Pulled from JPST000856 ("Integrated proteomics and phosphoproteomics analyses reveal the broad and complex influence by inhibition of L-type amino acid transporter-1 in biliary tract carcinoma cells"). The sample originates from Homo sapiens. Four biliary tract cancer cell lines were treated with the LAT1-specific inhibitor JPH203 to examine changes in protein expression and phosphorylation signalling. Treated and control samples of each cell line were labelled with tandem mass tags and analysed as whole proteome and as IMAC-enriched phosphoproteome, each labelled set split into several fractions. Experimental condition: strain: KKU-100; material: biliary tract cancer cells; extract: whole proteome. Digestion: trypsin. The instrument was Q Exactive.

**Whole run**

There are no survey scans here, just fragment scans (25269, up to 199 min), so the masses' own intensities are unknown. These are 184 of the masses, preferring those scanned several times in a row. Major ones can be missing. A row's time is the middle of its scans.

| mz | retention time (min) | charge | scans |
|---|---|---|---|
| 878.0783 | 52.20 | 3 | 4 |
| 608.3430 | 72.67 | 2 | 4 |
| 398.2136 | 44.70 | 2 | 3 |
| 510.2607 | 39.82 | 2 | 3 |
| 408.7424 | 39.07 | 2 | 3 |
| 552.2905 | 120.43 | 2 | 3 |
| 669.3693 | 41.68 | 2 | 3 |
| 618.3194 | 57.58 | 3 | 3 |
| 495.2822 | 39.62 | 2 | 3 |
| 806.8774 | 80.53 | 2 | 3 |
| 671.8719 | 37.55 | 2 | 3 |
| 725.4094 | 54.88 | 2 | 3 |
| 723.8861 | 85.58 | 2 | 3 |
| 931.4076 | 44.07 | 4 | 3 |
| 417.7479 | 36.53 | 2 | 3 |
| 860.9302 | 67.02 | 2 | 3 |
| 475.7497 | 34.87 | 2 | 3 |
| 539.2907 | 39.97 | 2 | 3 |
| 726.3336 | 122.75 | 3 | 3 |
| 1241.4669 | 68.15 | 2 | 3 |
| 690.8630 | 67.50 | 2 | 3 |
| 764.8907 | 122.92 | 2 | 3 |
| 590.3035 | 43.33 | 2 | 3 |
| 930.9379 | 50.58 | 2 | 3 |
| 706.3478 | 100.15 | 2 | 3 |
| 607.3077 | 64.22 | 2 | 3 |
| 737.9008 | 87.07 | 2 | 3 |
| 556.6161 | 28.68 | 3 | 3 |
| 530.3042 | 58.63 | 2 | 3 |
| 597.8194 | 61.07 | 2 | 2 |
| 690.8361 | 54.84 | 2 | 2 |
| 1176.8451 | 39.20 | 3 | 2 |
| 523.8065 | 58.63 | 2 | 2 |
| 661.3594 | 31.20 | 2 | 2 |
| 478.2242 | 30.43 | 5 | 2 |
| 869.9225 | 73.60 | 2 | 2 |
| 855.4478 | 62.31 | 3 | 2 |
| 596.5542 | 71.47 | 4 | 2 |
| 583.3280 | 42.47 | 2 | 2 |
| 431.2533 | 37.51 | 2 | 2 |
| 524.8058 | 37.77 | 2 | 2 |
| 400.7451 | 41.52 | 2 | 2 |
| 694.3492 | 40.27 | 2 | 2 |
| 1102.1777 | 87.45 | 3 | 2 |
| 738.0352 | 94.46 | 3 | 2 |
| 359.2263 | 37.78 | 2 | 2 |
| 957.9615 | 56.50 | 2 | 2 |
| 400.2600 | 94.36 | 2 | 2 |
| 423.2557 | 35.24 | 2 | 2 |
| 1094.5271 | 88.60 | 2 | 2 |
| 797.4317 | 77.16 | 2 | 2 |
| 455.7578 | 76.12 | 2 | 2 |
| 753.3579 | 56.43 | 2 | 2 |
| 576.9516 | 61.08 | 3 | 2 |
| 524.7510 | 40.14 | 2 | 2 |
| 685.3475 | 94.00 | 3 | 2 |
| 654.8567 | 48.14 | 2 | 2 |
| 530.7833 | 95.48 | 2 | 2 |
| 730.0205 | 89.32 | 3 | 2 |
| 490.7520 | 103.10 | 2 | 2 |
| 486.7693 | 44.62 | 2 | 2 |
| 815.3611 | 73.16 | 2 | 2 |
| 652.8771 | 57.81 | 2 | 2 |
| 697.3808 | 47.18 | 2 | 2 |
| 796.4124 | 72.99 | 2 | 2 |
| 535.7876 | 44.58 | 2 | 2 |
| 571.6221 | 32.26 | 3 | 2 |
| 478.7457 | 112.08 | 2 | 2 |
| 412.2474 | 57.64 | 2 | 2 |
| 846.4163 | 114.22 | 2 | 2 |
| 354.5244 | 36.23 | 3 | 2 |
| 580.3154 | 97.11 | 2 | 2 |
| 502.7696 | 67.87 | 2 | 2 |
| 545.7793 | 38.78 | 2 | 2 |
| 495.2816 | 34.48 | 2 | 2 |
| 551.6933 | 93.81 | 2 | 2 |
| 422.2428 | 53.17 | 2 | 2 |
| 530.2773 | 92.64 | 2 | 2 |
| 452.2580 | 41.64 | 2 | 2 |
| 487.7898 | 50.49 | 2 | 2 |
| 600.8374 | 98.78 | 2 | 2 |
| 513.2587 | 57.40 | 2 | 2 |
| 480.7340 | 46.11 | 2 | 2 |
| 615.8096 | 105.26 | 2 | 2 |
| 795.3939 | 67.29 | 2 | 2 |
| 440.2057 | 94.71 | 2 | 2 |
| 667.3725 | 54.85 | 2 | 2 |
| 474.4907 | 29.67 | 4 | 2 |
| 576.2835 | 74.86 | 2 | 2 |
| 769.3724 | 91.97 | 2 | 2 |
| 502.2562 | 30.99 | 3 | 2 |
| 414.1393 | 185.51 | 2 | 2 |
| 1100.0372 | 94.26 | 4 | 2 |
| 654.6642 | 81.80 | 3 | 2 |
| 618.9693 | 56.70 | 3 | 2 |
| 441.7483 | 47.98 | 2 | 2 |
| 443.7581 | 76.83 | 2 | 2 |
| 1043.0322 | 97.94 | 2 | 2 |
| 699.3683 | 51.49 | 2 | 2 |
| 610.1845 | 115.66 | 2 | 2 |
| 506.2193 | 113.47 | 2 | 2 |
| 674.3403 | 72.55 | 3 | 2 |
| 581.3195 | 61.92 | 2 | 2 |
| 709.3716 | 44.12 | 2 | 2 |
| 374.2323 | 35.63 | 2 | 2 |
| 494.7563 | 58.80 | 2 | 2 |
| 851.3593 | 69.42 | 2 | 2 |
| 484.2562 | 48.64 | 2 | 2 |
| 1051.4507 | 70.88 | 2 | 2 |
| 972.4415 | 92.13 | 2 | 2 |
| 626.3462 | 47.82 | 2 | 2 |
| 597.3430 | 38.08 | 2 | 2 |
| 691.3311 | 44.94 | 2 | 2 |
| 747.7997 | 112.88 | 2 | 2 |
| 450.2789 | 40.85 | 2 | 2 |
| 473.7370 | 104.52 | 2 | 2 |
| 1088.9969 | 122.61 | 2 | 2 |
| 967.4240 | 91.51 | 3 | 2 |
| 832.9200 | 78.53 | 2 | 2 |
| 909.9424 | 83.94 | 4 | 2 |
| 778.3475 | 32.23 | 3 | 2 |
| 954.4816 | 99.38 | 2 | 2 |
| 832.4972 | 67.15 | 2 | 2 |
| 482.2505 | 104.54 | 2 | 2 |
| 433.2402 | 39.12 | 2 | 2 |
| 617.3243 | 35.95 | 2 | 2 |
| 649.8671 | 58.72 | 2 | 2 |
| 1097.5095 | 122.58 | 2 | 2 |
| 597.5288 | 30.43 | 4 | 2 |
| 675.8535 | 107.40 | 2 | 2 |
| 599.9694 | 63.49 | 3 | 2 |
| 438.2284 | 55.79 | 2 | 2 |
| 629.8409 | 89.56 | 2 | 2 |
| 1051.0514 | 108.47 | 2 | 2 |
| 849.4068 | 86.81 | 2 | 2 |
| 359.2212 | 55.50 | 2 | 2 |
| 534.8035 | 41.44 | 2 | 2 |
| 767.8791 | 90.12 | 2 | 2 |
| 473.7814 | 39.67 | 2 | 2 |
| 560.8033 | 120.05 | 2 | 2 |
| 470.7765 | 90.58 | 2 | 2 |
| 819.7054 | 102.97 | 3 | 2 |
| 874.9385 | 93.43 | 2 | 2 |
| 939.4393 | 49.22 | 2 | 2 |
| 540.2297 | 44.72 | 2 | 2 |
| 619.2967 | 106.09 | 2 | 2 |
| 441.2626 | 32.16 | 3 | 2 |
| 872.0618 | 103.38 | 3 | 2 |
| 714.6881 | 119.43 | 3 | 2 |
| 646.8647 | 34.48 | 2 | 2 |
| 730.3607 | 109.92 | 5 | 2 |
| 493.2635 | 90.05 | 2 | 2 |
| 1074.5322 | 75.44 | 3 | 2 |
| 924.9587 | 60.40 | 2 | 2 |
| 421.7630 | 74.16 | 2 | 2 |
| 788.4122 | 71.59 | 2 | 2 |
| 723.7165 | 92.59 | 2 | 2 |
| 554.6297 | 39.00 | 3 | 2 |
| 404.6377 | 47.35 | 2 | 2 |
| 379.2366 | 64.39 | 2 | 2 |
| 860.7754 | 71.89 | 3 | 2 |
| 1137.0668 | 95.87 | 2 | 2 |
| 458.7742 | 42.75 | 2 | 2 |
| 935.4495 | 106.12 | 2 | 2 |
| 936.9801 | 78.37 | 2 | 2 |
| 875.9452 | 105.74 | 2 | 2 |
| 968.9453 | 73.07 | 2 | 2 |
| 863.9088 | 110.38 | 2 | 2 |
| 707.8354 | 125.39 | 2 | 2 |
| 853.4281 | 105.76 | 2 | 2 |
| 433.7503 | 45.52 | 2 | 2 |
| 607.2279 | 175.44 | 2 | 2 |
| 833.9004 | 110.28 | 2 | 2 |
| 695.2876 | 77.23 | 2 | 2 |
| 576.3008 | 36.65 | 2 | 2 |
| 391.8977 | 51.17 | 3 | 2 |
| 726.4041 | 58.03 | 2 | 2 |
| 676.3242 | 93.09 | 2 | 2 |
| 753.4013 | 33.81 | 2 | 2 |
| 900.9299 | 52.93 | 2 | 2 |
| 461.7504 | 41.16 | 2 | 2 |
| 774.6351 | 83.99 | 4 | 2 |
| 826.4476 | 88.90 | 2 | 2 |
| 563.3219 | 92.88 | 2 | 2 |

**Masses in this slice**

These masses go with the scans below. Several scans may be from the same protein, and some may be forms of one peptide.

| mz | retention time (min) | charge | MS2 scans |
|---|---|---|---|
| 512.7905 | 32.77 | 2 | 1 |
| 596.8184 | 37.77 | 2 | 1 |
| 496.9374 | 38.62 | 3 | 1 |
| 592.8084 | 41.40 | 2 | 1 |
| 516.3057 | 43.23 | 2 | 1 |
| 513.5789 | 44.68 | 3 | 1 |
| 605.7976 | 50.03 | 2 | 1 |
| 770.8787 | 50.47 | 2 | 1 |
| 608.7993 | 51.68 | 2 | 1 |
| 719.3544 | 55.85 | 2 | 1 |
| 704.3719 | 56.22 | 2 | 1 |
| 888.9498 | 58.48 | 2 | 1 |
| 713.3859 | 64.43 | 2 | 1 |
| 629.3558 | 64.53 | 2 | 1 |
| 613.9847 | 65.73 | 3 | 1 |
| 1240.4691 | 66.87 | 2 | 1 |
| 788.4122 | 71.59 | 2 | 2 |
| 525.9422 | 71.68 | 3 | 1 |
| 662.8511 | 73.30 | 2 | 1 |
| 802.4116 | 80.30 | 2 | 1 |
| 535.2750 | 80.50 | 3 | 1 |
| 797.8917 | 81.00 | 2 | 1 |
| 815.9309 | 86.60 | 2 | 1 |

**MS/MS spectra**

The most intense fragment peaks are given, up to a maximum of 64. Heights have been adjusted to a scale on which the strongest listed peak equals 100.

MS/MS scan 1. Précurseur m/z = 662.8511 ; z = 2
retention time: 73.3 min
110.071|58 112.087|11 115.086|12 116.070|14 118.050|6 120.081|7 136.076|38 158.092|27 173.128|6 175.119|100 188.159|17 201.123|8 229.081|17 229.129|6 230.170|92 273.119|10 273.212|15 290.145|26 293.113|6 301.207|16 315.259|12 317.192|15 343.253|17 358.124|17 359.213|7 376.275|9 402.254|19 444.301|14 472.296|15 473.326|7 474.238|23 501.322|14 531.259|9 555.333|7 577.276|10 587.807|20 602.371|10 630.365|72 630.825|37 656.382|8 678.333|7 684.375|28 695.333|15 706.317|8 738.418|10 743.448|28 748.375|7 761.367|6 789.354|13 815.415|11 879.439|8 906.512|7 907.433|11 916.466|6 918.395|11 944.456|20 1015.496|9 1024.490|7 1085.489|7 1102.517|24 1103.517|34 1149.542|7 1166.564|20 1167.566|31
Best hit: (+229.16)-ATVELYEDR
Certainty: 99%
Next best: none
Ions assigned: [(175.119, "y1+ +R"), (290.145, "y2+ +D"), (695.333, "y5+ +LYE"), (1024.490, "y8+ +TVE"), (301.207, "b1+ +(+229.16)-A"), (402.254, "b2+ +T"), (501.322, "b3+ +V"), (630.365, "b4+ +E"), (743.448, "b5+ +L"), (906.512, "b6+ +Y"), (158.092, "y1-NH3+"), (273.119, "y2-NH3+"), (273.212, "a1+"), (473.326, "a3+"), (602.371, "a4+"), (112.087, "Imm-R-NH3"), (136.076, "Imm-Y"), (230.170, "whole tag")]
Probable second peptide in the scan: (+229.16)-LEM(+15.99)EMEAAR [z=2] - y3+ 317.192, b2+ 472.296, y5+ 577.276, y6+ 706.317, b4+ 748.375

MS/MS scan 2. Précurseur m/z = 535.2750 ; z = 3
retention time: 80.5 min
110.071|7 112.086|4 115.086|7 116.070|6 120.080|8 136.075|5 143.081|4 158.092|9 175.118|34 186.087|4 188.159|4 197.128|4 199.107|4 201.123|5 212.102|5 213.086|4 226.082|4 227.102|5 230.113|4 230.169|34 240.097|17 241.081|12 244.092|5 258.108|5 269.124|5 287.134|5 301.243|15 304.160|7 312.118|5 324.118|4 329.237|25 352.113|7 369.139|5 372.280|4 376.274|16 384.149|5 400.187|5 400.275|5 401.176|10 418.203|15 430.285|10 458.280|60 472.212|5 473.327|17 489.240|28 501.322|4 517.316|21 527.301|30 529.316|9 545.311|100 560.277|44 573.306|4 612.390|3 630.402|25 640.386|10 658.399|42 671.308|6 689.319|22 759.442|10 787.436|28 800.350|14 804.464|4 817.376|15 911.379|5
Best hit: (+229.16)-VESLEQEAANER
Certainty: 99%
Next best: none
Ions assigned: [(175.118, "y1+ +R"), (304.160, "y2+ +E"), (418.203, "y3+ +N"), (489.240, "y4+ +A"), (560.277, "y5+ +A"), (689.319, "y6+ +E"), (817.376, "y7+ +Q"), (329.237, "b1+ +(+229.16)-V"), (458.280, "b2+ +E"), (545.311, "b3+ +S"), (658.399, "b4+ +L"), (787.436, "b5+ +E"), (158.092, "y1-NH3+"), (287.134, "y2-NH3+"), (401.176, "y3-NH3+"), (472.212, "y4-NH3+"), (671.308, "y6-H2O+"), (800.350, "y7-NH3+"), (527.301, "b3-H2O+"), (640.386, "b4-H2O+"), (301.243, "a1+"), (430.285, "a2+"), (517.316, "a3+"), (630.402, "a4+"), (759.442, "a5+"), (115.086, "int(AA-CO)"), (143.081, "int(AA)"), (186.087, "int(AN)"), (201.123, "int(SL)"), (226.082, "int(NE-H2O)"), (230.113, "int(EQ-CO)"), (240.097, "int(EQ-H2O)"), (244.092, "int(NE)"), (258.108, "int(EQ)"), (112.086, "Imm-R-NH3"), (230.169, "whole tag")]

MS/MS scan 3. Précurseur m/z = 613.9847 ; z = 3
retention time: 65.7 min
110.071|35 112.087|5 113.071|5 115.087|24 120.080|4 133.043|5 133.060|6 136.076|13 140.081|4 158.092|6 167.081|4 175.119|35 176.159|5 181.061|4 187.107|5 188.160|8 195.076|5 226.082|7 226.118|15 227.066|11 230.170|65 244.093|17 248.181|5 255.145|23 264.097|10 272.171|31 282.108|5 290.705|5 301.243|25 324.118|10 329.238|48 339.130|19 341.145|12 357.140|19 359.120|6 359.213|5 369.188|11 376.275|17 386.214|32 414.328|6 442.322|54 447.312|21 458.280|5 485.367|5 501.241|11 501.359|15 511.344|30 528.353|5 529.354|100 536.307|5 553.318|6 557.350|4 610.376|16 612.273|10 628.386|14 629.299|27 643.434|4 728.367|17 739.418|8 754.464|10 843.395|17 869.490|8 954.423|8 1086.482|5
Best hit: (+229.16)-VLSPQDQDVQDNPR
Certainty: 99%
Next best: none
Ions assigned: [(175.119, "y1+ +R"), (272.171, "y2+ +P"), (386.214, "y3+ +N"), (501.241, "y4+ +D"), (629.299, "y5+ +Q"), (728.367, "y6+ +V"), (843.395, "y7+ +D"), (1086.482, "y9+ +DQ"), (329.238, "b1+ +(+229.16)-V"), (442.322, "b2+ +L"), (529.354, "b3+ +S"), (754.464, "b5+ +PQ"), (869.490, "b6+ +D"), (158.092, "y1-NH3+"), (255.145, "y2-NH3+"), (369.188, "y3-NH3+"), (612.273, "y5-NH3+"), (954.423, "y8-NH3+"), (511.344, "b3-H2O+"), (301.243, "a1+"), (414.328, "a2+"), (501.359, "a3+"), (226.118, "int(PQ)"), (244.093, "int(QD)"), (341.145, "int(PQD)"), (359.120, "int(DQD)"), (112.087, "Imm-R-NH3"), (230.170, "whole tag")]

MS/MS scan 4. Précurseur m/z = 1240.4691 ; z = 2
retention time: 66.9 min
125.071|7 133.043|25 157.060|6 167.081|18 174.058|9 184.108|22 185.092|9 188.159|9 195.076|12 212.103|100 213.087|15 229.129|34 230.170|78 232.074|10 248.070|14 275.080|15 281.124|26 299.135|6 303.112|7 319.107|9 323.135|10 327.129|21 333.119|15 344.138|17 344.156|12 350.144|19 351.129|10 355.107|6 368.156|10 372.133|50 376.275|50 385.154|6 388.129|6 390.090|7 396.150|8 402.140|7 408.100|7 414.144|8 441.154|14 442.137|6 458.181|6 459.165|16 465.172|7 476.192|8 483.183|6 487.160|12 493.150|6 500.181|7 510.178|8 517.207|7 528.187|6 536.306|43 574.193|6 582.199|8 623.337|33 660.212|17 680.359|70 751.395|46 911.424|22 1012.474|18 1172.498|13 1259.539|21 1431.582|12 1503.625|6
Best hit: (+42.01)-MDPNC(+57.02)SC(+57.02)AAGDSC(+57.02)TC(+57.02)AGSC(+57.02)K(+229.16)
Certainty: 99%
Next best: none
Ions assigned: [(376.275, "y1+ +K(+229.16)"), (536.306, "y2+ +C(+57.02)"), (623.337, "y3+ +S"), (680.359, "y4+ +G"), (751.395, "y5+ +A"), (911.424, "y6+ +C(+57.02)"), (1012.474, "y7+ +T"), (1172.498, "y8+ +C(+57.02)"), (1259.539, "y9+ +S"), (1431.582, "y11+ +GD"), (174.058, "b1+ +(+42.01)-M"), (500.181, "b4+ +DPN"), (660.212, "b5+ +C(+57.02)"), (303.112, "int(C(+57.02)AA)"), (319.107, "int(SC(+57.02)A)"), (327.129, "int(DPN)"), (372.133, "int(PNC(+57.02))"), (390.090, "int(C(+57.02)SC(+57.02)-H2O)"), (408.100, "int(C(+57.02)SC(+57.02))"), (459.165, "int(PNC(+57.02)S)"), (487.160, "int(DPNC(+57.02))"), (493.150, "int(C(+57.02)TC(+57.02)A)"), (133.043, "Imm-C(cam)"), (230.170, "whole tag")]

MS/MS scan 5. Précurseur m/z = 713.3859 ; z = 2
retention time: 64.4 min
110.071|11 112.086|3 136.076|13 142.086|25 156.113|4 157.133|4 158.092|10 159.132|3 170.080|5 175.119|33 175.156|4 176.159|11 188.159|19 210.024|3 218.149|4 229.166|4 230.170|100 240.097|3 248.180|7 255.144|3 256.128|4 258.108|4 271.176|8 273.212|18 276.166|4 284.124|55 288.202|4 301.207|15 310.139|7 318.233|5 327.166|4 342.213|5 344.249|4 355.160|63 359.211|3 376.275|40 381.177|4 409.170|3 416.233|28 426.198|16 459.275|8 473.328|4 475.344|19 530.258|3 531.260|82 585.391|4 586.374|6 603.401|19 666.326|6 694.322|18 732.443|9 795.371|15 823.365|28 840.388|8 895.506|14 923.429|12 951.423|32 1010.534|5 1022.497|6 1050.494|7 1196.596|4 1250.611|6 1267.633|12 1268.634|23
Best hit: (+229.16)-ADDYEQVK(+229.16)
Certainty: 99%
Next best: none
Ions assigned: [(376.275, "y1+ +K(+229.16)"), (475.344, "y2+ +V"), (603.401, "y3+ +Q"), (732.443, "y4+ +E"), (895.506, "y5+ +Y"), (1010.534, "y6+ +D"), (301.207, "b1+ +(+229.16)-A"), (416.233, "b2+ +D"), (531.260, "b3+ +D"), (694.322, "b4+ +Y"), (823.365, "b5+ +E"), (951.423, "b6+ +Q"), (1050.494, "b7+ +V"), (585.391, "y3-H2O+"), (586.374, "y3-NH3+"), (273.212, "a1+"), (666.326, "a4+"), (795.371, "a5+"), (923.429, "a6+"), (1022.497, "a7+"), (136.076, "Imm-Y"), (230.170, "whole tag")]

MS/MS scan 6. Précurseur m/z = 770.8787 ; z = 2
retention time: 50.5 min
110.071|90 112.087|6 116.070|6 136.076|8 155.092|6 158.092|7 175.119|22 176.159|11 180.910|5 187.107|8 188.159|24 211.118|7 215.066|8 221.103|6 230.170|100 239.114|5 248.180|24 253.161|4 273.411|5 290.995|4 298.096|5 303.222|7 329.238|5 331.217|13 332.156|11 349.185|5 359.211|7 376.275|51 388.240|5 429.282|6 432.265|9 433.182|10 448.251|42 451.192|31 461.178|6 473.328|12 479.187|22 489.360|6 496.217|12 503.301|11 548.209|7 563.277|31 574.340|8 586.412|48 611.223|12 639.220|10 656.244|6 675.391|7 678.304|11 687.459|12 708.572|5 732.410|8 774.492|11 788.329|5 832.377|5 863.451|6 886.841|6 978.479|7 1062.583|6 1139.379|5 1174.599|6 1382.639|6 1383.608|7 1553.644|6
Best hit: (+229.16)-TTAATGMN(+0.98)DVSSR
Certainty: 90%
Next best: none
Ions assigned: [(175.119, "y1+ +R"), (349.185, "y3+ +SS"), (448.251, "y4+ +V"), (563.277, "y5+ +D"), (678.304, "y6+ +N(+0.98)"), (331.217, "b1+ +(+229.16)-T"), (432.265, "b2+ +T"), (503.301, "b3+ +A"), (574.340, "b4+ +A"), (675.391, "b5+ +T"), (732.410, "b6+ +G"), (863.451, "b7+ +M"), (978.479, "b8+ +N(+0.98)"), (158.092, "y1-NH3+"), (332.156, "y3-NH3+"), (303.222, "a1+"), (112.087, "Imm-R-NH3"), (230.170, "whole tag")]

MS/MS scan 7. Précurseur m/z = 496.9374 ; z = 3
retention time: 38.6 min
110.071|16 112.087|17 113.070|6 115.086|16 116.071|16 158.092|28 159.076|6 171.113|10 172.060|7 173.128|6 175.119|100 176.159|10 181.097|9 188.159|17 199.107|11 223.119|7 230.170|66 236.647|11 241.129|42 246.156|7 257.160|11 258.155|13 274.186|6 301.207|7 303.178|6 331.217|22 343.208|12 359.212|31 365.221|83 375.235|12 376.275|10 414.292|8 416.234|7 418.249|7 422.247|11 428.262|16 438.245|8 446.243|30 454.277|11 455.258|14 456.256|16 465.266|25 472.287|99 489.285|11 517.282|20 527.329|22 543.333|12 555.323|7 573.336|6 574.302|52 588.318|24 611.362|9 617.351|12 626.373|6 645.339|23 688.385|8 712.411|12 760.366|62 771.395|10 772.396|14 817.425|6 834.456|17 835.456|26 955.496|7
Best hit: (+229.16)-ESAGADTRPTVR
Certainty: 99%
Next best: none
Ions assigned: [(175.119, "y1+ +R"), (274.186, "y2+ +V"), (375.235, "y3+ +T"), (472.287, "y4+ +P"), (236.647, "y4++"), (365.221, "y6++ +TR"), (359.212, "b1+ +(+229.16)-E"), (446.243, "b2+ +S"), (517.282, "b3+ +A"), (574.302, "b4+ +G"), (645.339, "b5+ +A"), (760.366, "b6+ +D"), (158.092, "y1-NH3+"), (257.160, "y2-NH3+"), (454.277, "y4-H2O+"), (455.258, "y4-NH3+"), (611.362, "y5-NH3+"), (712.411, "y6-NH3+"), (955.496, "y9-NH3+"), (331.217, "a1+"), (418.249, "a2+"), (489.285, "a3+"), (159.076, "int(SA)"), (171.113, "int(PT-CO)"), (181.097, "int(PT-H2O)"), (199.107, "int(PT)"), (258.155, "int(TR)"), (456.256, "int(TRPT)"), (112.087, "Imm-R-NH3"), (230.170, "whole tag")]

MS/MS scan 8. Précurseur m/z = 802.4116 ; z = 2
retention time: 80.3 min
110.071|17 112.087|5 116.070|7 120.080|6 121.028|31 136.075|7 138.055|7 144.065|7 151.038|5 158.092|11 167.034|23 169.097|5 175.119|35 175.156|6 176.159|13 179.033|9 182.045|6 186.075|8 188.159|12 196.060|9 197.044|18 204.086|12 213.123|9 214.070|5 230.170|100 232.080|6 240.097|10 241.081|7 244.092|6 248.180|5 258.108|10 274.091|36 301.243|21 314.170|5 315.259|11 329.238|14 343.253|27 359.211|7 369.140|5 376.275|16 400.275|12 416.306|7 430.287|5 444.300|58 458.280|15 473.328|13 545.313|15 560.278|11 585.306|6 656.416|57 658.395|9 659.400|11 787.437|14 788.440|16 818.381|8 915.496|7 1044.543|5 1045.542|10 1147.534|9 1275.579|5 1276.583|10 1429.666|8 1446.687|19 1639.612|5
The same neutral mass as scan 2, in a different charge state and at about the same time. The peaks in common include that scan's b1+, b2+, b3+, b4+, b5+, y1+ and y5+.
Best hit: (+229.16)-VESLEQEAANER
Certainty: 99%
Next best: none
Ions assigned: [(175.119, "y1+ +R"), (560.278, "y5+"), (1275.579, "y11+"), (329.238, "b1+ +(+229.16)-V"), (458.280, "b2+ +E"), (545.313, "b3+ +S"), (658.395, "b4+ +L"), (787.437, "b5+ +E"), (915.496, "b6+ +Q"), (1044.543, "b7+ +E"), (158.092, "y1-NH3+"), (301.243, "a1+"), (430.287, "a2+"), (112.087, "Imm-R-NH3"), (230.170, "whole tag")]

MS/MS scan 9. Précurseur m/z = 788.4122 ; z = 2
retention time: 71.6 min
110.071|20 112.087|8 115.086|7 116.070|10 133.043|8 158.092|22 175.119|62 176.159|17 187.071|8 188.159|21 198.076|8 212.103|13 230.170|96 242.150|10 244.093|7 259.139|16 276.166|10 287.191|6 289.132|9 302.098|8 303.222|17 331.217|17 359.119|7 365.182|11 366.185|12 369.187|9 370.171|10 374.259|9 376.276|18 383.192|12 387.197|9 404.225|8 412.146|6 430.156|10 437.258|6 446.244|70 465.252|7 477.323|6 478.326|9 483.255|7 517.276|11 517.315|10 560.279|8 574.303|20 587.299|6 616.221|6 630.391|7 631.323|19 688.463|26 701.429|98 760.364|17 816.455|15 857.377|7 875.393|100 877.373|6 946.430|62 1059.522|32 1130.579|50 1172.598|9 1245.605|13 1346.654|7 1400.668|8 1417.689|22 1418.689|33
Best hit: (+229.16)-TDAGGEDAILQTR
Certainty: 99%
Next best: none
Ions assigned: [(175.119, "y1+ +R"), (276.166, "y2+ +T"), (404.225, "y3+ +Q"), (630.391, "y5+ +IL"), (701.429, "y6+ +A"), (816.455, "y7+ +D"), (1130.579, "y11+"), (1245.605, "y12+ +D"), (331.217, "b1+ +(+229.16)-T"), (446.244, "b2+ +D"), (517.276, "b3+ +A"), (574.303, "b4+ +G"), (631.323, "b5+ +G"), (760.364, "b6+ +E"), (875.393, "b7+ +D"), (946.430, "b8+ +A"), (1059.522, "b9+ +I"), (1172.598, "b10+ +L"), (158.092, "y1-NH3+"), (259.139, "y2-NH3+"), (387.197, "y3-NH3+"), (857.377, "b7-H2O+"), (303.222, "a1+"), (187.071, "int(DA)"), (242.150, "int(LQ)"), (244.093, "int(DAG)"), (302.098, "int(GED)"), (359.119, "int(GGED)"), (112.087, "Imm-R-NH3"), (230.170, "whole tag")]

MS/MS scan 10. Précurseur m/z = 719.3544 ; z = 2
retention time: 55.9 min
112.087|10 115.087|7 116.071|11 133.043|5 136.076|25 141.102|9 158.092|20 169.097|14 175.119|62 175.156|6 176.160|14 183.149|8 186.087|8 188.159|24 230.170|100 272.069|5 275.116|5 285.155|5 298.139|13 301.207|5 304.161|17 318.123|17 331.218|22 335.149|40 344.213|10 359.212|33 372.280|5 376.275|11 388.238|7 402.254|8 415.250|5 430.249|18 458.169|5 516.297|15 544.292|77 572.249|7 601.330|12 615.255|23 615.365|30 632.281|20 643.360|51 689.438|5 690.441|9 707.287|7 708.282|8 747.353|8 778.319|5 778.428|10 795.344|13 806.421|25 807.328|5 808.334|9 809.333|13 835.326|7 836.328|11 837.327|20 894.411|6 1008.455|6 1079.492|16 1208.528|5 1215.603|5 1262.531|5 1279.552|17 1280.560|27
Best hit: (+229.16)-EANVYPAEC(+57.02)R
Certainty: 99%
Next best: none
Ions assigned: [(175.119, "y1+ +R"), (335.149, "y2+ +C(+57.02)"), (632.281, "y5+ +PAE"), (795.344, "y6+ +Y"), (894.411, "y7+ +V"), (1008.455, "y8+ +N"), (1079.492, "y9+ +A"), (359.212, "b1+ +(+229.16)-E"), (430.249, "b2+ +A"), (544.292, "b3+ +N"), (643.360, "b4+ +V"), (806.421, "b5+ +Y"), (158.092, "y1-NH3+"), (318.123, "y2-NH3+"), (615.255, "y5-NH3+"), (778.319, "y6-NH3+"), (331.218, "a1+"), (402.254, "a2+"), (516.297, "a3+"), (615.365, "a4+"), (778.428, "a5+"), (141.102, "int(PA-CO)"), (169.097, "int(PA)"), (186.087, "int(AN)"), (285.155, "int(ANV)"), (298.139, "int(PAE)"), (458.169, "int(PAEC(+57.02))"), (112.087, "Imm-R-NH3"), (133.043, "Imm-C(cam)"), (136.076, "Imm-Y"), (230.170, "whole tag")]

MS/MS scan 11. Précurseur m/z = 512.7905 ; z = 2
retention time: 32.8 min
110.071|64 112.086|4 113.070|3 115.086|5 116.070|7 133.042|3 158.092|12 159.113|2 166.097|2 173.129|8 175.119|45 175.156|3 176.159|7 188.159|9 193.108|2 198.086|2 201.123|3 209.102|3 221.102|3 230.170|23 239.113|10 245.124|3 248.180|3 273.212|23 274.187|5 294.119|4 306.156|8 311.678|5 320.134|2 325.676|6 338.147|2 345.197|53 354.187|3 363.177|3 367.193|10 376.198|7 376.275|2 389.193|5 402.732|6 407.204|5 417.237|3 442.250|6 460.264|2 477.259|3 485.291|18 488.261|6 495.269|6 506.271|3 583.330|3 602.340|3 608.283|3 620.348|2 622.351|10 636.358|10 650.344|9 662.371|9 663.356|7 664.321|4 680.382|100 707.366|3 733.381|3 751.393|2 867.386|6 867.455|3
Best hit: (+229.16)-DPAHTVR
Certainty: 90%
Next best: none
Ions assigned: [(175.119, "y1+ +R"), (274.187, "y2+ +V"), (583.330, "y5+ +AHT"), (680.382, "y6+ +P"), (345.197, "b1+ +(+229.16)-D"), (442.250, "b2+ +P"), (650.344, "b4+ +AH"), (325.676, "b4++"), (751.393, "b5+ +T"), (376.198, "b5++"), (158.092, "y1-NH3+"), (662.371, "y6-H2O+"), (663.356, "y6-NH3+"), (733.381, "b5-H2O+"), (367.193, "b5-H2O++"), (485.291, "a3+"), (622.351, "a4+"), (173.129, "int(TV-CO)"), (201.123, "int(TV)"), (209.102, "int(AH)"), (221.102, "int(HT-H2O)"), (239.113, "int(HT)"), (306.156, "int(PAH)"), (407.204, "int(PAHT)"), (506.271, "int(PAHTV)"), (110.071, "Imm-H"), (112.086, "Imm-R-NH3"), (230.170, "whole tag")]

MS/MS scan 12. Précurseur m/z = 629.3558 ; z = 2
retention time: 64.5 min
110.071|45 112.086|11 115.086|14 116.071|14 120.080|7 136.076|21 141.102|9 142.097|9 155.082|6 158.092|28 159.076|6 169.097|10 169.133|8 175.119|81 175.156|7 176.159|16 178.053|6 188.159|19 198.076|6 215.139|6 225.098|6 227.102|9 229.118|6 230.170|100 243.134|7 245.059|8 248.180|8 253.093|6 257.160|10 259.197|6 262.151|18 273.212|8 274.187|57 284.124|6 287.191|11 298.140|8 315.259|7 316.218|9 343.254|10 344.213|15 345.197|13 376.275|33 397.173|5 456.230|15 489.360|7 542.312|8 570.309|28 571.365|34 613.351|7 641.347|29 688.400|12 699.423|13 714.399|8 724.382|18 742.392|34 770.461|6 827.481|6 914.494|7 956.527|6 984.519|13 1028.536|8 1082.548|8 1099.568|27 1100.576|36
Best hit: (+229.16)-GGPEATLEVR
Certainty: 99%
Next best: none
Ions assigned: [(175.119, "y1+ +R"), (274.187, "y2+ +V"), (688.400, "y6+"), (914.494, "y8+ +PE"), (287.191, "b1+ +(+229.16)-G"), (344.213, "b2+ +G"), (570.309, "b4+ +PE"), (641.347, "b5+ +A"), (742.392, "b6+ +T"), (984.519, "b8+ +LE"), (158.092, "y1-NH3+"), (257.160, "y2-NH3+"), (724.382, "b6-H2O+"), (259.197, "a1+"), (316.218, "a2+"), (542.312, "a4+"), (613.351, "a5+"), (714.399, "a6+"), (956.527, "a8+"), (284.124, "int(GPE)"), (298.140, "int(PEA)"), (112.086, "Imm-R-NH3"), (230.170, "whole tag")]

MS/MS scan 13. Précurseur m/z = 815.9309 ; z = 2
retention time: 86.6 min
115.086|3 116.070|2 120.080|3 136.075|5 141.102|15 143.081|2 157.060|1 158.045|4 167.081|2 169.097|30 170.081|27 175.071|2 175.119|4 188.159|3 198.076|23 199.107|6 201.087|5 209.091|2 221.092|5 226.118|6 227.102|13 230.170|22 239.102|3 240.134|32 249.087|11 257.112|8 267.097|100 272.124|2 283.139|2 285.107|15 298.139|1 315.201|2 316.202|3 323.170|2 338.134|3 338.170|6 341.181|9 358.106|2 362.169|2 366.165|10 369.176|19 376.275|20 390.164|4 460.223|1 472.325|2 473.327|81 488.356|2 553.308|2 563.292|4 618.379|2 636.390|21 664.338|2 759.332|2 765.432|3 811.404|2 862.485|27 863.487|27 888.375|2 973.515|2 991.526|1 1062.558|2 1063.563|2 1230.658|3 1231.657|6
Best hit: unassigned

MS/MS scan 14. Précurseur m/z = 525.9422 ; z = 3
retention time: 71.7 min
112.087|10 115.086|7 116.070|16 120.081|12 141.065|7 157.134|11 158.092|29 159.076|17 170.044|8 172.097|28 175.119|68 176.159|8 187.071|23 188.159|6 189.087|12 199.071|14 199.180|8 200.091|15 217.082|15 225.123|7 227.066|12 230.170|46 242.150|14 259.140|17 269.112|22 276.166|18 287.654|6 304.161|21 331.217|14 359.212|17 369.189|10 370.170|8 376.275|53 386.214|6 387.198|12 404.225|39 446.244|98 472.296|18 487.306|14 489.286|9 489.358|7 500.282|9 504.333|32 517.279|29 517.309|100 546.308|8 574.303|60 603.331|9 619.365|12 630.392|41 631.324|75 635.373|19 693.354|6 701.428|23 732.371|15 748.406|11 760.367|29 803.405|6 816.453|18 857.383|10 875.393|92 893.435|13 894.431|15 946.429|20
Same neutral mass as scan 9, at another charge and at about the same time. The peaks in common include scan 9's b7+, b8+, y1+, y2+, y3+, y5+, y6+ and y7+.
Best hit: (+229.16)-TDAGGEDAILQTR
Certainty: 99%
Next best: none
Ions assigned: [(175.119, "y1+ +R"), (276.166, "y2+ +T"), (404.225, "y3+ +Q"), (517.309, "y4+ +L"), (630.392, "y5+ +I"), (701.428, "y6+ +A"), (816.453, "y7+ +D"), (331.217, "b1+ +(+229.16)-T"), (446.244, "b2+ +D"), (517.279, "b3+ +A"), (574.303, "b4+ +G"), (631.324, "b5+ +G"), (760.367, "b6+ +E"), (875.393, "b7+ +D"), (946.429, "b8+ +A"), (158.092, "y1-NH3+"), (259.140, "y2-NH3+"), (386.214, "y3-H2O+"), (387.198, "y3-NH3+"), (500.282, "y4-NH3+"), (857.383, "b7-H2O+"), (489.286, "a3+"), (546.308, "a4+"), (603.331, "a5+"), (732.371, "a6+"), (159.076, "int(DA-CO)"), (187.071, "int(DA)"), (242.150, "int(LQ)"), (112.087, "Imm-R-NH3"), (230.170, "whole tag")]

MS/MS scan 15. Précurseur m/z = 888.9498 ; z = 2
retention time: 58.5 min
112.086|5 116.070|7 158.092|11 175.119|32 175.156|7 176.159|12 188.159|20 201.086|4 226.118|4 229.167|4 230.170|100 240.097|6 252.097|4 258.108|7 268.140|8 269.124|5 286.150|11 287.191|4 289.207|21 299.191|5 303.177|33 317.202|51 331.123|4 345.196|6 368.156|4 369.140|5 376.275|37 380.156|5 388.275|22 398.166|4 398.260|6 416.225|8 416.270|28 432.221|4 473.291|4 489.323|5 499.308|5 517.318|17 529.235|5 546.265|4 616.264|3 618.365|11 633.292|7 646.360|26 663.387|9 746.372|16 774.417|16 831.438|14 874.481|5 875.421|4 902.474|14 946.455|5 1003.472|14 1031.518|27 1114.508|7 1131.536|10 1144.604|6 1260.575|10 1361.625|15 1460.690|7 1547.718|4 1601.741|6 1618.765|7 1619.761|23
Best hit: (+229.16)-SVTMT(+79.97)DGLTADK(+229.16)
Certainty: 35%
Next best: other (confidence 65%)
Ions assigned: [(376.275, "y1+ +K(+229.16)"), (663.387, "y4+ +TAD"), (1260.575, "y9+"), (1361.625, "y10+ +T"), (1460.690, "y11+ +V"), (317.202, "b1+ +(+229.16)-S"), (416.270, "b2+ +V"), (517.318, "b3+ +T"), (1114.508, "b8+"), (473.291, "y2-H2O+"), (646.360, "y4-NH3+"), (398.260, "b2-H2O+"), (499.308, "b3-H2O+"), (289.207, "a1+"), (388.275, "a2+"), (489.323, "a3+"), (230.170, "whole tag")]

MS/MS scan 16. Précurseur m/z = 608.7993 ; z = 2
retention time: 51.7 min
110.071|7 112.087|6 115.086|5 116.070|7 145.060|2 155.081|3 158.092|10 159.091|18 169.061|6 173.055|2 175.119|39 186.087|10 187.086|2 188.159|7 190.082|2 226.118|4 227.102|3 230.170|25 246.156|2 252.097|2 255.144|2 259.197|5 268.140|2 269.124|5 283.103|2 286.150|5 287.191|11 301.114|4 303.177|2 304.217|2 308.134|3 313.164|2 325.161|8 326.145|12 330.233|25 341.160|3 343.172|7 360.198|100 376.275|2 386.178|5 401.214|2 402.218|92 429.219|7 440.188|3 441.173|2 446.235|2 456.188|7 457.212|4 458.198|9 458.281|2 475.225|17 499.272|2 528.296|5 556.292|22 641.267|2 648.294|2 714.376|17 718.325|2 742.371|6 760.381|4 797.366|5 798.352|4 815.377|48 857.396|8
Best hit: (+229.16)-GIY(+79.97)VDGAGR
Certainty: 98%
Next best: none
Ions assigned: [(175.119, "y1+ +R"), (303.177, "y3+ +AG"), (360.198, "y4+ +G"), (475.225, "y5+ +D"), (287.191, "b1+ +(+229.16)-G"), (742.371, "b4+ +IY(+79.97)V"), (857.396, "b5+ +D"), (158.092, "y1-NH3+"), (286.150, "y3-NH3+"), (343.172, "y4-NH3+"), (457.212, "y5-H2O+"), (458.198, "y5-NH3+"), (259.197, "a1+"), (714.376, "a4+"), (186.087, "int(GAG)"), (301.114, "int(DGAG)"), (456.188, "int(IY(+79.97)V)"), (112.087, "Imm-R-NH3"), (230.170, "whole tag")]

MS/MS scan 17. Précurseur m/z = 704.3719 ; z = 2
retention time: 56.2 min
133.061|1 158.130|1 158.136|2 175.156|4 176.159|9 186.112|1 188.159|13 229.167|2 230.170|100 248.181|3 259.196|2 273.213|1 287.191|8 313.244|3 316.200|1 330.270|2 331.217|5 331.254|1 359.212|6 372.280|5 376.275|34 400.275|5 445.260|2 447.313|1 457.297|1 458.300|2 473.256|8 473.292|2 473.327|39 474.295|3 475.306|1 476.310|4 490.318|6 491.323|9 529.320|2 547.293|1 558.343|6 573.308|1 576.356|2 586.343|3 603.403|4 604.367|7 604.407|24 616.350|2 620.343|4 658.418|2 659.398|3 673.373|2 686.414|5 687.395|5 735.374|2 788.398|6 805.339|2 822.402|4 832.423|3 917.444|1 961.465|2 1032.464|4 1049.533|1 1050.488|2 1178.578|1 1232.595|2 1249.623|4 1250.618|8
Best hit: (+229.16)-ENLSDEDK(+229.16)
Certainty: 99%
Next best: none
Ions assigned: [(376.275, "y1+ +K(+229.16)"), (620.343, "y3+ +ED"), (735.374, "y4+ +D"), (822.402, "y5+ +S"), (1049.533, "y7+ +NL"), (359.212, "b1+ +(+229.16)-E"), (473.256, "b2+ +N"), (586.343, "b3+ +L"), (673.373, "b4+ +S"), (788.398, "b5+ +D"), (917.444, "b6+ +E"), (1032.464, "b7+ +D"), (473.292, "y2-H2O+"), (331.217, "a1+"), (445.260, "a2+"), (558.343, "a3+"), (230.170, "whole tag")]

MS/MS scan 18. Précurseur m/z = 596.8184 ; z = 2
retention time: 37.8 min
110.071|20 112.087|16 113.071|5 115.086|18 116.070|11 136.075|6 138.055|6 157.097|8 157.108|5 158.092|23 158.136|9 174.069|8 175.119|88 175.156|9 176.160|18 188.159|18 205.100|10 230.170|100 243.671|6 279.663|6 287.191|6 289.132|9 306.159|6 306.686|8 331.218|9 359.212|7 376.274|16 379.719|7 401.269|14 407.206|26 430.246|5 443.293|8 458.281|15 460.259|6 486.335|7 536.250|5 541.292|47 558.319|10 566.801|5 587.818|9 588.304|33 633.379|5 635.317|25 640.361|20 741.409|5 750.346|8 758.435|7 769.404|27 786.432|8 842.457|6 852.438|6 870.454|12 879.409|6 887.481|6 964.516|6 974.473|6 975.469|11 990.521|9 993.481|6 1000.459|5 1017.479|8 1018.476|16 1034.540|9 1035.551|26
Best hit: (+229.16)-GRDVETMR
Certainty: 99%
Next best: none
Ions assigned: [(175.119, "y1+ +R"), (306.159, "y2+ +M"), (407.206, "y3+ +T"), (536.250, "y4+ +E"), (635.317, "y5+ +V"), (750.346, "y6+ +D"), (287.191, "b1+ +(+229.16)-G"), (443.293, "b2+ +R"), (558.319, "b3+ +D"), (786.432, "b5+ +VE"), (887.481, "b6+ +T"), (157.108, "y1-H2O+"), (158.092, "y1-NH3+"), (289.132, "y2-NH3+"), (541.292, "b3-NH3+"), (640.361, "b4-NH3+"), (769.404, "b5-NH3+"), (870.454, "b6-NH3+"), (758.435, "a5+"), (587.818, "parent-H2O++"), (588.304, "parent-NH3++"), (112.087, "Imm-R-NH3"), (230.170, "whole tag")]

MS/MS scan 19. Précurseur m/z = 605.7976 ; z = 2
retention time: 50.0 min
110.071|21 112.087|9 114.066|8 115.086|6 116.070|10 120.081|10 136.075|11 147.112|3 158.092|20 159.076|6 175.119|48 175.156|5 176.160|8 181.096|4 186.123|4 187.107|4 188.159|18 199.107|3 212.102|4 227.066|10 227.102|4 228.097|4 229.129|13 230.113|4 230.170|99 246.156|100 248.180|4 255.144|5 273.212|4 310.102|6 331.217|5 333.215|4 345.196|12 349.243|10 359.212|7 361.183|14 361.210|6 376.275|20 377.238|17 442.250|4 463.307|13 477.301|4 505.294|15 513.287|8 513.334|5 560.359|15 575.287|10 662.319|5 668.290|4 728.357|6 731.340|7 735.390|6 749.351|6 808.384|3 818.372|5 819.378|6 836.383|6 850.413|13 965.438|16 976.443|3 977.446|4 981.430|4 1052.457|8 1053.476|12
Best hit: (+229.16)-FQTEDDAR
Certainty: 99%
Next best: none
Ions assigned: [(175.119, "y1+ +R"), (246.156, "y2+ +A"), (361.183, "y3+ +D"), (377.238, "b1+ +(+229.16)-F"), (505.294, "b2+ +Q"), (735.390, "b4+ +TE"), (850.413, "b5+ +D"), (965.438, "b6+ +D"), (158.092, "y1-NH3+"), (229.129, "y2-NH3+"), (349.243, "a1+"), (477.301, "a2+"), (112.087, "Imm-R-NH3"), (120.081, "Imm-F"), (230.170, "whole tag")]

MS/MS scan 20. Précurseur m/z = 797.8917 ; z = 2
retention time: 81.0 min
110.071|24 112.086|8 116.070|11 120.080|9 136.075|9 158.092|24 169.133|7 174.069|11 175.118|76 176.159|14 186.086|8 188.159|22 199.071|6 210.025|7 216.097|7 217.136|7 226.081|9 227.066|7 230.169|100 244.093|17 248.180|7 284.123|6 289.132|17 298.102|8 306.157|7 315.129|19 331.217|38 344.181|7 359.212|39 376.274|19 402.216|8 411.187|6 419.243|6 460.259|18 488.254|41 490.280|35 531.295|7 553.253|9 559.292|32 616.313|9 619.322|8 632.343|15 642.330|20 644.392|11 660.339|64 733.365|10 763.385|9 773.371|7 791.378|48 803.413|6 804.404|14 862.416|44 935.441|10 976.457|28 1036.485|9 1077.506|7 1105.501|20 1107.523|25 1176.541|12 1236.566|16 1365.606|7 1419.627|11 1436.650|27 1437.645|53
Best hit: (+229.16)-EEATMANEALMR
Certainty: 99%
Next best: none
Ions assigned: [(175.118, "y1+ +R"), (306.157, "y2+ +M"), (419.243, "y3+ +L"), (490.280, "y4+ +A"), (619.322, "y5+ +E"), (733.365, "y6+ +N"), (804.404, "y7+ +A"), (935.441, "y8+ +M"), (1036.485, "y9+ +T"), (1107.523, "y10+ +A"), (1236.566, "y11+ +E"), (359.212, "b1+ +(+229.16)-E"), (488.254, "b2+ +E"), (559.292, "b3+ +A"), (660.339, "b4+ +T"), (791.378, "b5+ +M"), (862.416, "b6+ +A"), (976.457, "b7+ +N"), (1105.501, "b8+ +E"), (1176.541, "b9+ +A"), (158.092, "y1-NH3+"), (289.132, "y2-NH3+"), (402.216, "y3-NH3+"), (642.330, "b4-H2O+"), (773.371, "b5-H2O+"), (331.217, "a1+"), (460.259, "a2+"), (531.295, "a3+"), (632.343, "a4+"), (763.385, "a5+"), (1077.506, "a8+"), (186.086, "int(AN)"), (216.097, "int(NE-CO)"), (226.081, "int(NE-H2O)"), (244.093, "int(NE)"), (315.129, "int(ANE)"), (112.086, "Imm-R-NH3"), (230.169, "whole tag")]

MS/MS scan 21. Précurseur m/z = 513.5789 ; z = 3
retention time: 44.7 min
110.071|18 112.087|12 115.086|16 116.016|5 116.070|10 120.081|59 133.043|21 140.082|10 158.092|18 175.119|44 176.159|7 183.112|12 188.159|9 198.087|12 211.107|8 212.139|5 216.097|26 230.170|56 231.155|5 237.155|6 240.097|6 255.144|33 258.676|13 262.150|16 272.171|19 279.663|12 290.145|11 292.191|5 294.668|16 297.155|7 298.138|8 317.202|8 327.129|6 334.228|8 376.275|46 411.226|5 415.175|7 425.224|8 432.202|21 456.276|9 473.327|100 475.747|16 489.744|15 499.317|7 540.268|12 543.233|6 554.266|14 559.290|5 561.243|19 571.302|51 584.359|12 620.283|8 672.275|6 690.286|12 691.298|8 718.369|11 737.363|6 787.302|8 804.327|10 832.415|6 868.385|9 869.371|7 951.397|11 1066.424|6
Best hit: (+229.16)-SRDFNEEC(+57.02)PR
Certainty: 99%
Next best: none
Ions assigned: [(175.119, "y1+ +R"), (272.171, "y2+ +P"), (432.202, "y3+ +C(+57.02)"), (561.243, "y4+ +E"), (690.286, "y5+ +E"), (804.327, "y6+ +N"), (951.397, "y7+ +F"), (1066.424, "y8+ +D"), (317.202, "b1+ +(+229.16)-S"), (237.155, "b2++ +R"), (294.668, "b3++ +D"), (425.224, "b5++ +FN"), (489.744, "b6++ +E"), (554.266, "b7++ +E"), (158.092, "y1-NH3+"), (255.144, "y2-NH3+"), (415.175, "y3-NH3+"), (543.233, "y4-H2O+"), (672.275, "y5-H2O+"), (787.302, "y6-NH3+"), (456.276, "b2-NH3+"), (571.302, "b3-NH3+"), (718.369, "b4-NH3+"), (832.415, "b5-NH3+"), (112.087, "Imm-R-NH3"), (120.081, "Imm-F"), (133.043, "Imm-C(cam)"), (230.170, "whole tag")]

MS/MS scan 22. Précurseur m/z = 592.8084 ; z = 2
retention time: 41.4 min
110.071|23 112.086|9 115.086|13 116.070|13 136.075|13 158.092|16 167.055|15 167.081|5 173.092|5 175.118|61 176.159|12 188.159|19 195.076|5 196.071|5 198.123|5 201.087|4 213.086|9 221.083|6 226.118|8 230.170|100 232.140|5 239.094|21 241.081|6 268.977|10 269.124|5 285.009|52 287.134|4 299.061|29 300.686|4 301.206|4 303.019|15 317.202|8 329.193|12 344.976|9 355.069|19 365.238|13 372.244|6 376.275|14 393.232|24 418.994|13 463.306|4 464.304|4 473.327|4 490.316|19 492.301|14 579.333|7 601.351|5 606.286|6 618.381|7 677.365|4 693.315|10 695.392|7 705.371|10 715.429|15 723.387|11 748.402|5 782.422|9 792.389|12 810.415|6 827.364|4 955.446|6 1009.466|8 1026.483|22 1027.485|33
Best hit: (+229.16)-YVSGSSAER
Certainty: 99%
Next best: none
Ions assigned: [(175.118, "y1+ +R"), (606.286, "y6+"), (693.315, "y7+ +S"), (792.389, "y8+ +V"), (393.232, "b1+ +(+229.16)-Y"), (492.301, "b2+ +V"), (579.333, "b3+ +S"), (723.387, "b5+ +GS"), (810.415, "b6+ +S"), (158.092, "y1-NH3+"), (287.134, "y2-NH3+"), (705.371, "b5-H2O+"), (365.238, "a1+"), (464.304, "a2+"), (695.392, "a5+"), (782.422, "a6+"), (112.086, "Imm-R-NH3"), (136.075, "Imm-Y"), (230.170, "whole tag")]

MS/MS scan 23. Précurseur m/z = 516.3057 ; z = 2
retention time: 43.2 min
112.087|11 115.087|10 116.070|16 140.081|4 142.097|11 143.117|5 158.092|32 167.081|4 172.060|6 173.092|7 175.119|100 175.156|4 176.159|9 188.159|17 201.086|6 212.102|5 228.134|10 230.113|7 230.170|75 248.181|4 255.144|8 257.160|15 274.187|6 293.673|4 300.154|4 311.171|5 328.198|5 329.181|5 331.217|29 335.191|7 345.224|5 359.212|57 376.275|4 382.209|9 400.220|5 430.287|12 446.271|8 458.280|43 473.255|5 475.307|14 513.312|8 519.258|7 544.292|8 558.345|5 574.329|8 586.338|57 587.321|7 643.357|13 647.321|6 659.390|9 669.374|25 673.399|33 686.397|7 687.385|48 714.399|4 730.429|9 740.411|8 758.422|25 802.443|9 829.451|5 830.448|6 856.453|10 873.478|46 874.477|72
Best hit: (+229.16)-EVQTAVR
Certainty: 99%
Next best: none
Ions assigned: [(175.119, "y1+ +R"), (274.187, "y2+ +V"), (345.224, "y3+ +A"), (446.271, "y4+ +T"), (574.329, "y5+ +Q"), (673.399, "y6+ +V"), (359.212, "b1+ +(+229.16)-E"), (458.280, "b2+ +V"), (586.338, "b3+ +Q"), (687.385, "b4+ +T"), (758.422, "b5+ +A"), (158.092, "y1-NH3+"), (257.160, "y2-NH3+"), (328.198, "y3-NH3+"), (669.374, "b4-H2O+"), (740.411, "b5-H2O+"), (331.217, "a1+"), (430.287, "a2+"), (558.345, "a3+"), (659.390, "a4+"), (730.429, "a5+"), (173.092, "int(TA)"), (212.102, "int(QT-H2O)"), (228.134, "int(VQ)"), (230.113, "int(QT)"), (311.171, "int(VQT-H2O)"), (329.181, "int(VQT)"), (400.220, "int(VQTA)"), (112.087, "Imm-R-NH3"), (230.170, "whole tag")]

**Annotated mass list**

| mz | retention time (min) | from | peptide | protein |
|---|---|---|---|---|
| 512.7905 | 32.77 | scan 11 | (+229.16)-DPAHTVR | PUM3 |
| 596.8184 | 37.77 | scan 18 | (+229.16)-GRDVETMR | KPNA3 |
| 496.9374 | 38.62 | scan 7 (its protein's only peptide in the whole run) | (+229.16)-ESAGADTRPTVR | NDUFS3 (rests on one peptide) |
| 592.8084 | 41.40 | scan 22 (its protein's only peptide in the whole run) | (+229.16)-YVSGSSAER | RHBDD2 (rests on one peptide) |
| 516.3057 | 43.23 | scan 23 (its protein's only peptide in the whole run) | (+229.16)-EVQTAVR | H2BC26 (or a close relative) (rests on one peptide) |
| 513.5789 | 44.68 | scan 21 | (+229.16)-SRDFNEEC(+57.02)PR | ILK |
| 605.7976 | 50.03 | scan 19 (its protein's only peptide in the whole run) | (+229.16)-FQTEDDAR | SCRIB (rests on one peptide) |
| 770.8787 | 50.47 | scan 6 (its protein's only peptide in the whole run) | (+229.16)-TTAATGMN(+0.98)DVSSR | KIF16B (rests on one peptide) |
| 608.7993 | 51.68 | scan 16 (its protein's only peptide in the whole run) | (+229.16)-GIY(+79.97)VDGAGR | CDC42BPG (rests on one peptide) |
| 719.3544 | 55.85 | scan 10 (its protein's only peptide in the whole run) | (+229.16)-EANVYPAEC(+57.02)R | POLR1B (rests on one peptide) |
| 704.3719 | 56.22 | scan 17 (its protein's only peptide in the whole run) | (+229.16)-ENLSDEDK(+229.16) | PLS1 (rests on one peptide) |
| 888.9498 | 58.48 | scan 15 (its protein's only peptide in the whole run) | (+229.16)-SVTMT(+79.97)DGLTADK(+229.16) (only a guess) | SH2D3C, if the peptide is right (rests on one peptide) |
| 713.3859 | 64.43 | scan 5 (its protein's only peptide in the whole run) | (+229.16)-ADDYEQVK(+229.16) | ATP6V0D1 (rests on one peptide) |
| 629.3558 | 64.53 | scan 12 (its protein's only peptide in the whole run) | (+229.16)-GGPEATLEVR | SLC47A1 (rests on one peptide) |
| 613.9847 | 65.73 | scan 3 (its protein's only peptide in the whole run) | (+229.16)-VLSPQDQDVQDNPR | METTL15 (rests on one peptide) |
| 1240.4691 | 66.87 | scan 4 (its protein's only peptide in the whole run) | (+42.01)-MDPNC(+57.02)SC(+57.02)AAGDSC(+57.02)TC(+57.02)AGSC(+57.02)K(+229.16) | MT2A (rests on one peptide) |
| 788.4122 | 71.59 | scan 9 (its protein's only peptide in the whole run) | (+229.16)-TDAGGEDAILQTR | ATG3 (rests on one peptide) |
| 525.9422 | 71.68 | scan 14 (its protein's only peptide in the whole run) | (+229.16)-TDAGGEDAILQTR | ATG3 (rests on one peptide) |
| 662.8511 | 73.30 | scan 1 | (+229.16)-ATVELYEDR | PDK3 |
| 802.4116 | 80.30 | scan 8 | (+229.16)-VESLEQEAANER | APP |
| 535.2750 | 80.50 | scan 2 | (+229.16)-VESLEQEAANER | APP |
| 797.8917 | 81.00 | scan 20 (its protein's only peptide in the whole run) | (+229.16)-EEATMANEALMR | NF2 (rests on one peptide) |
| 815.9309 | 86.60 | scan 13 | unknown | - |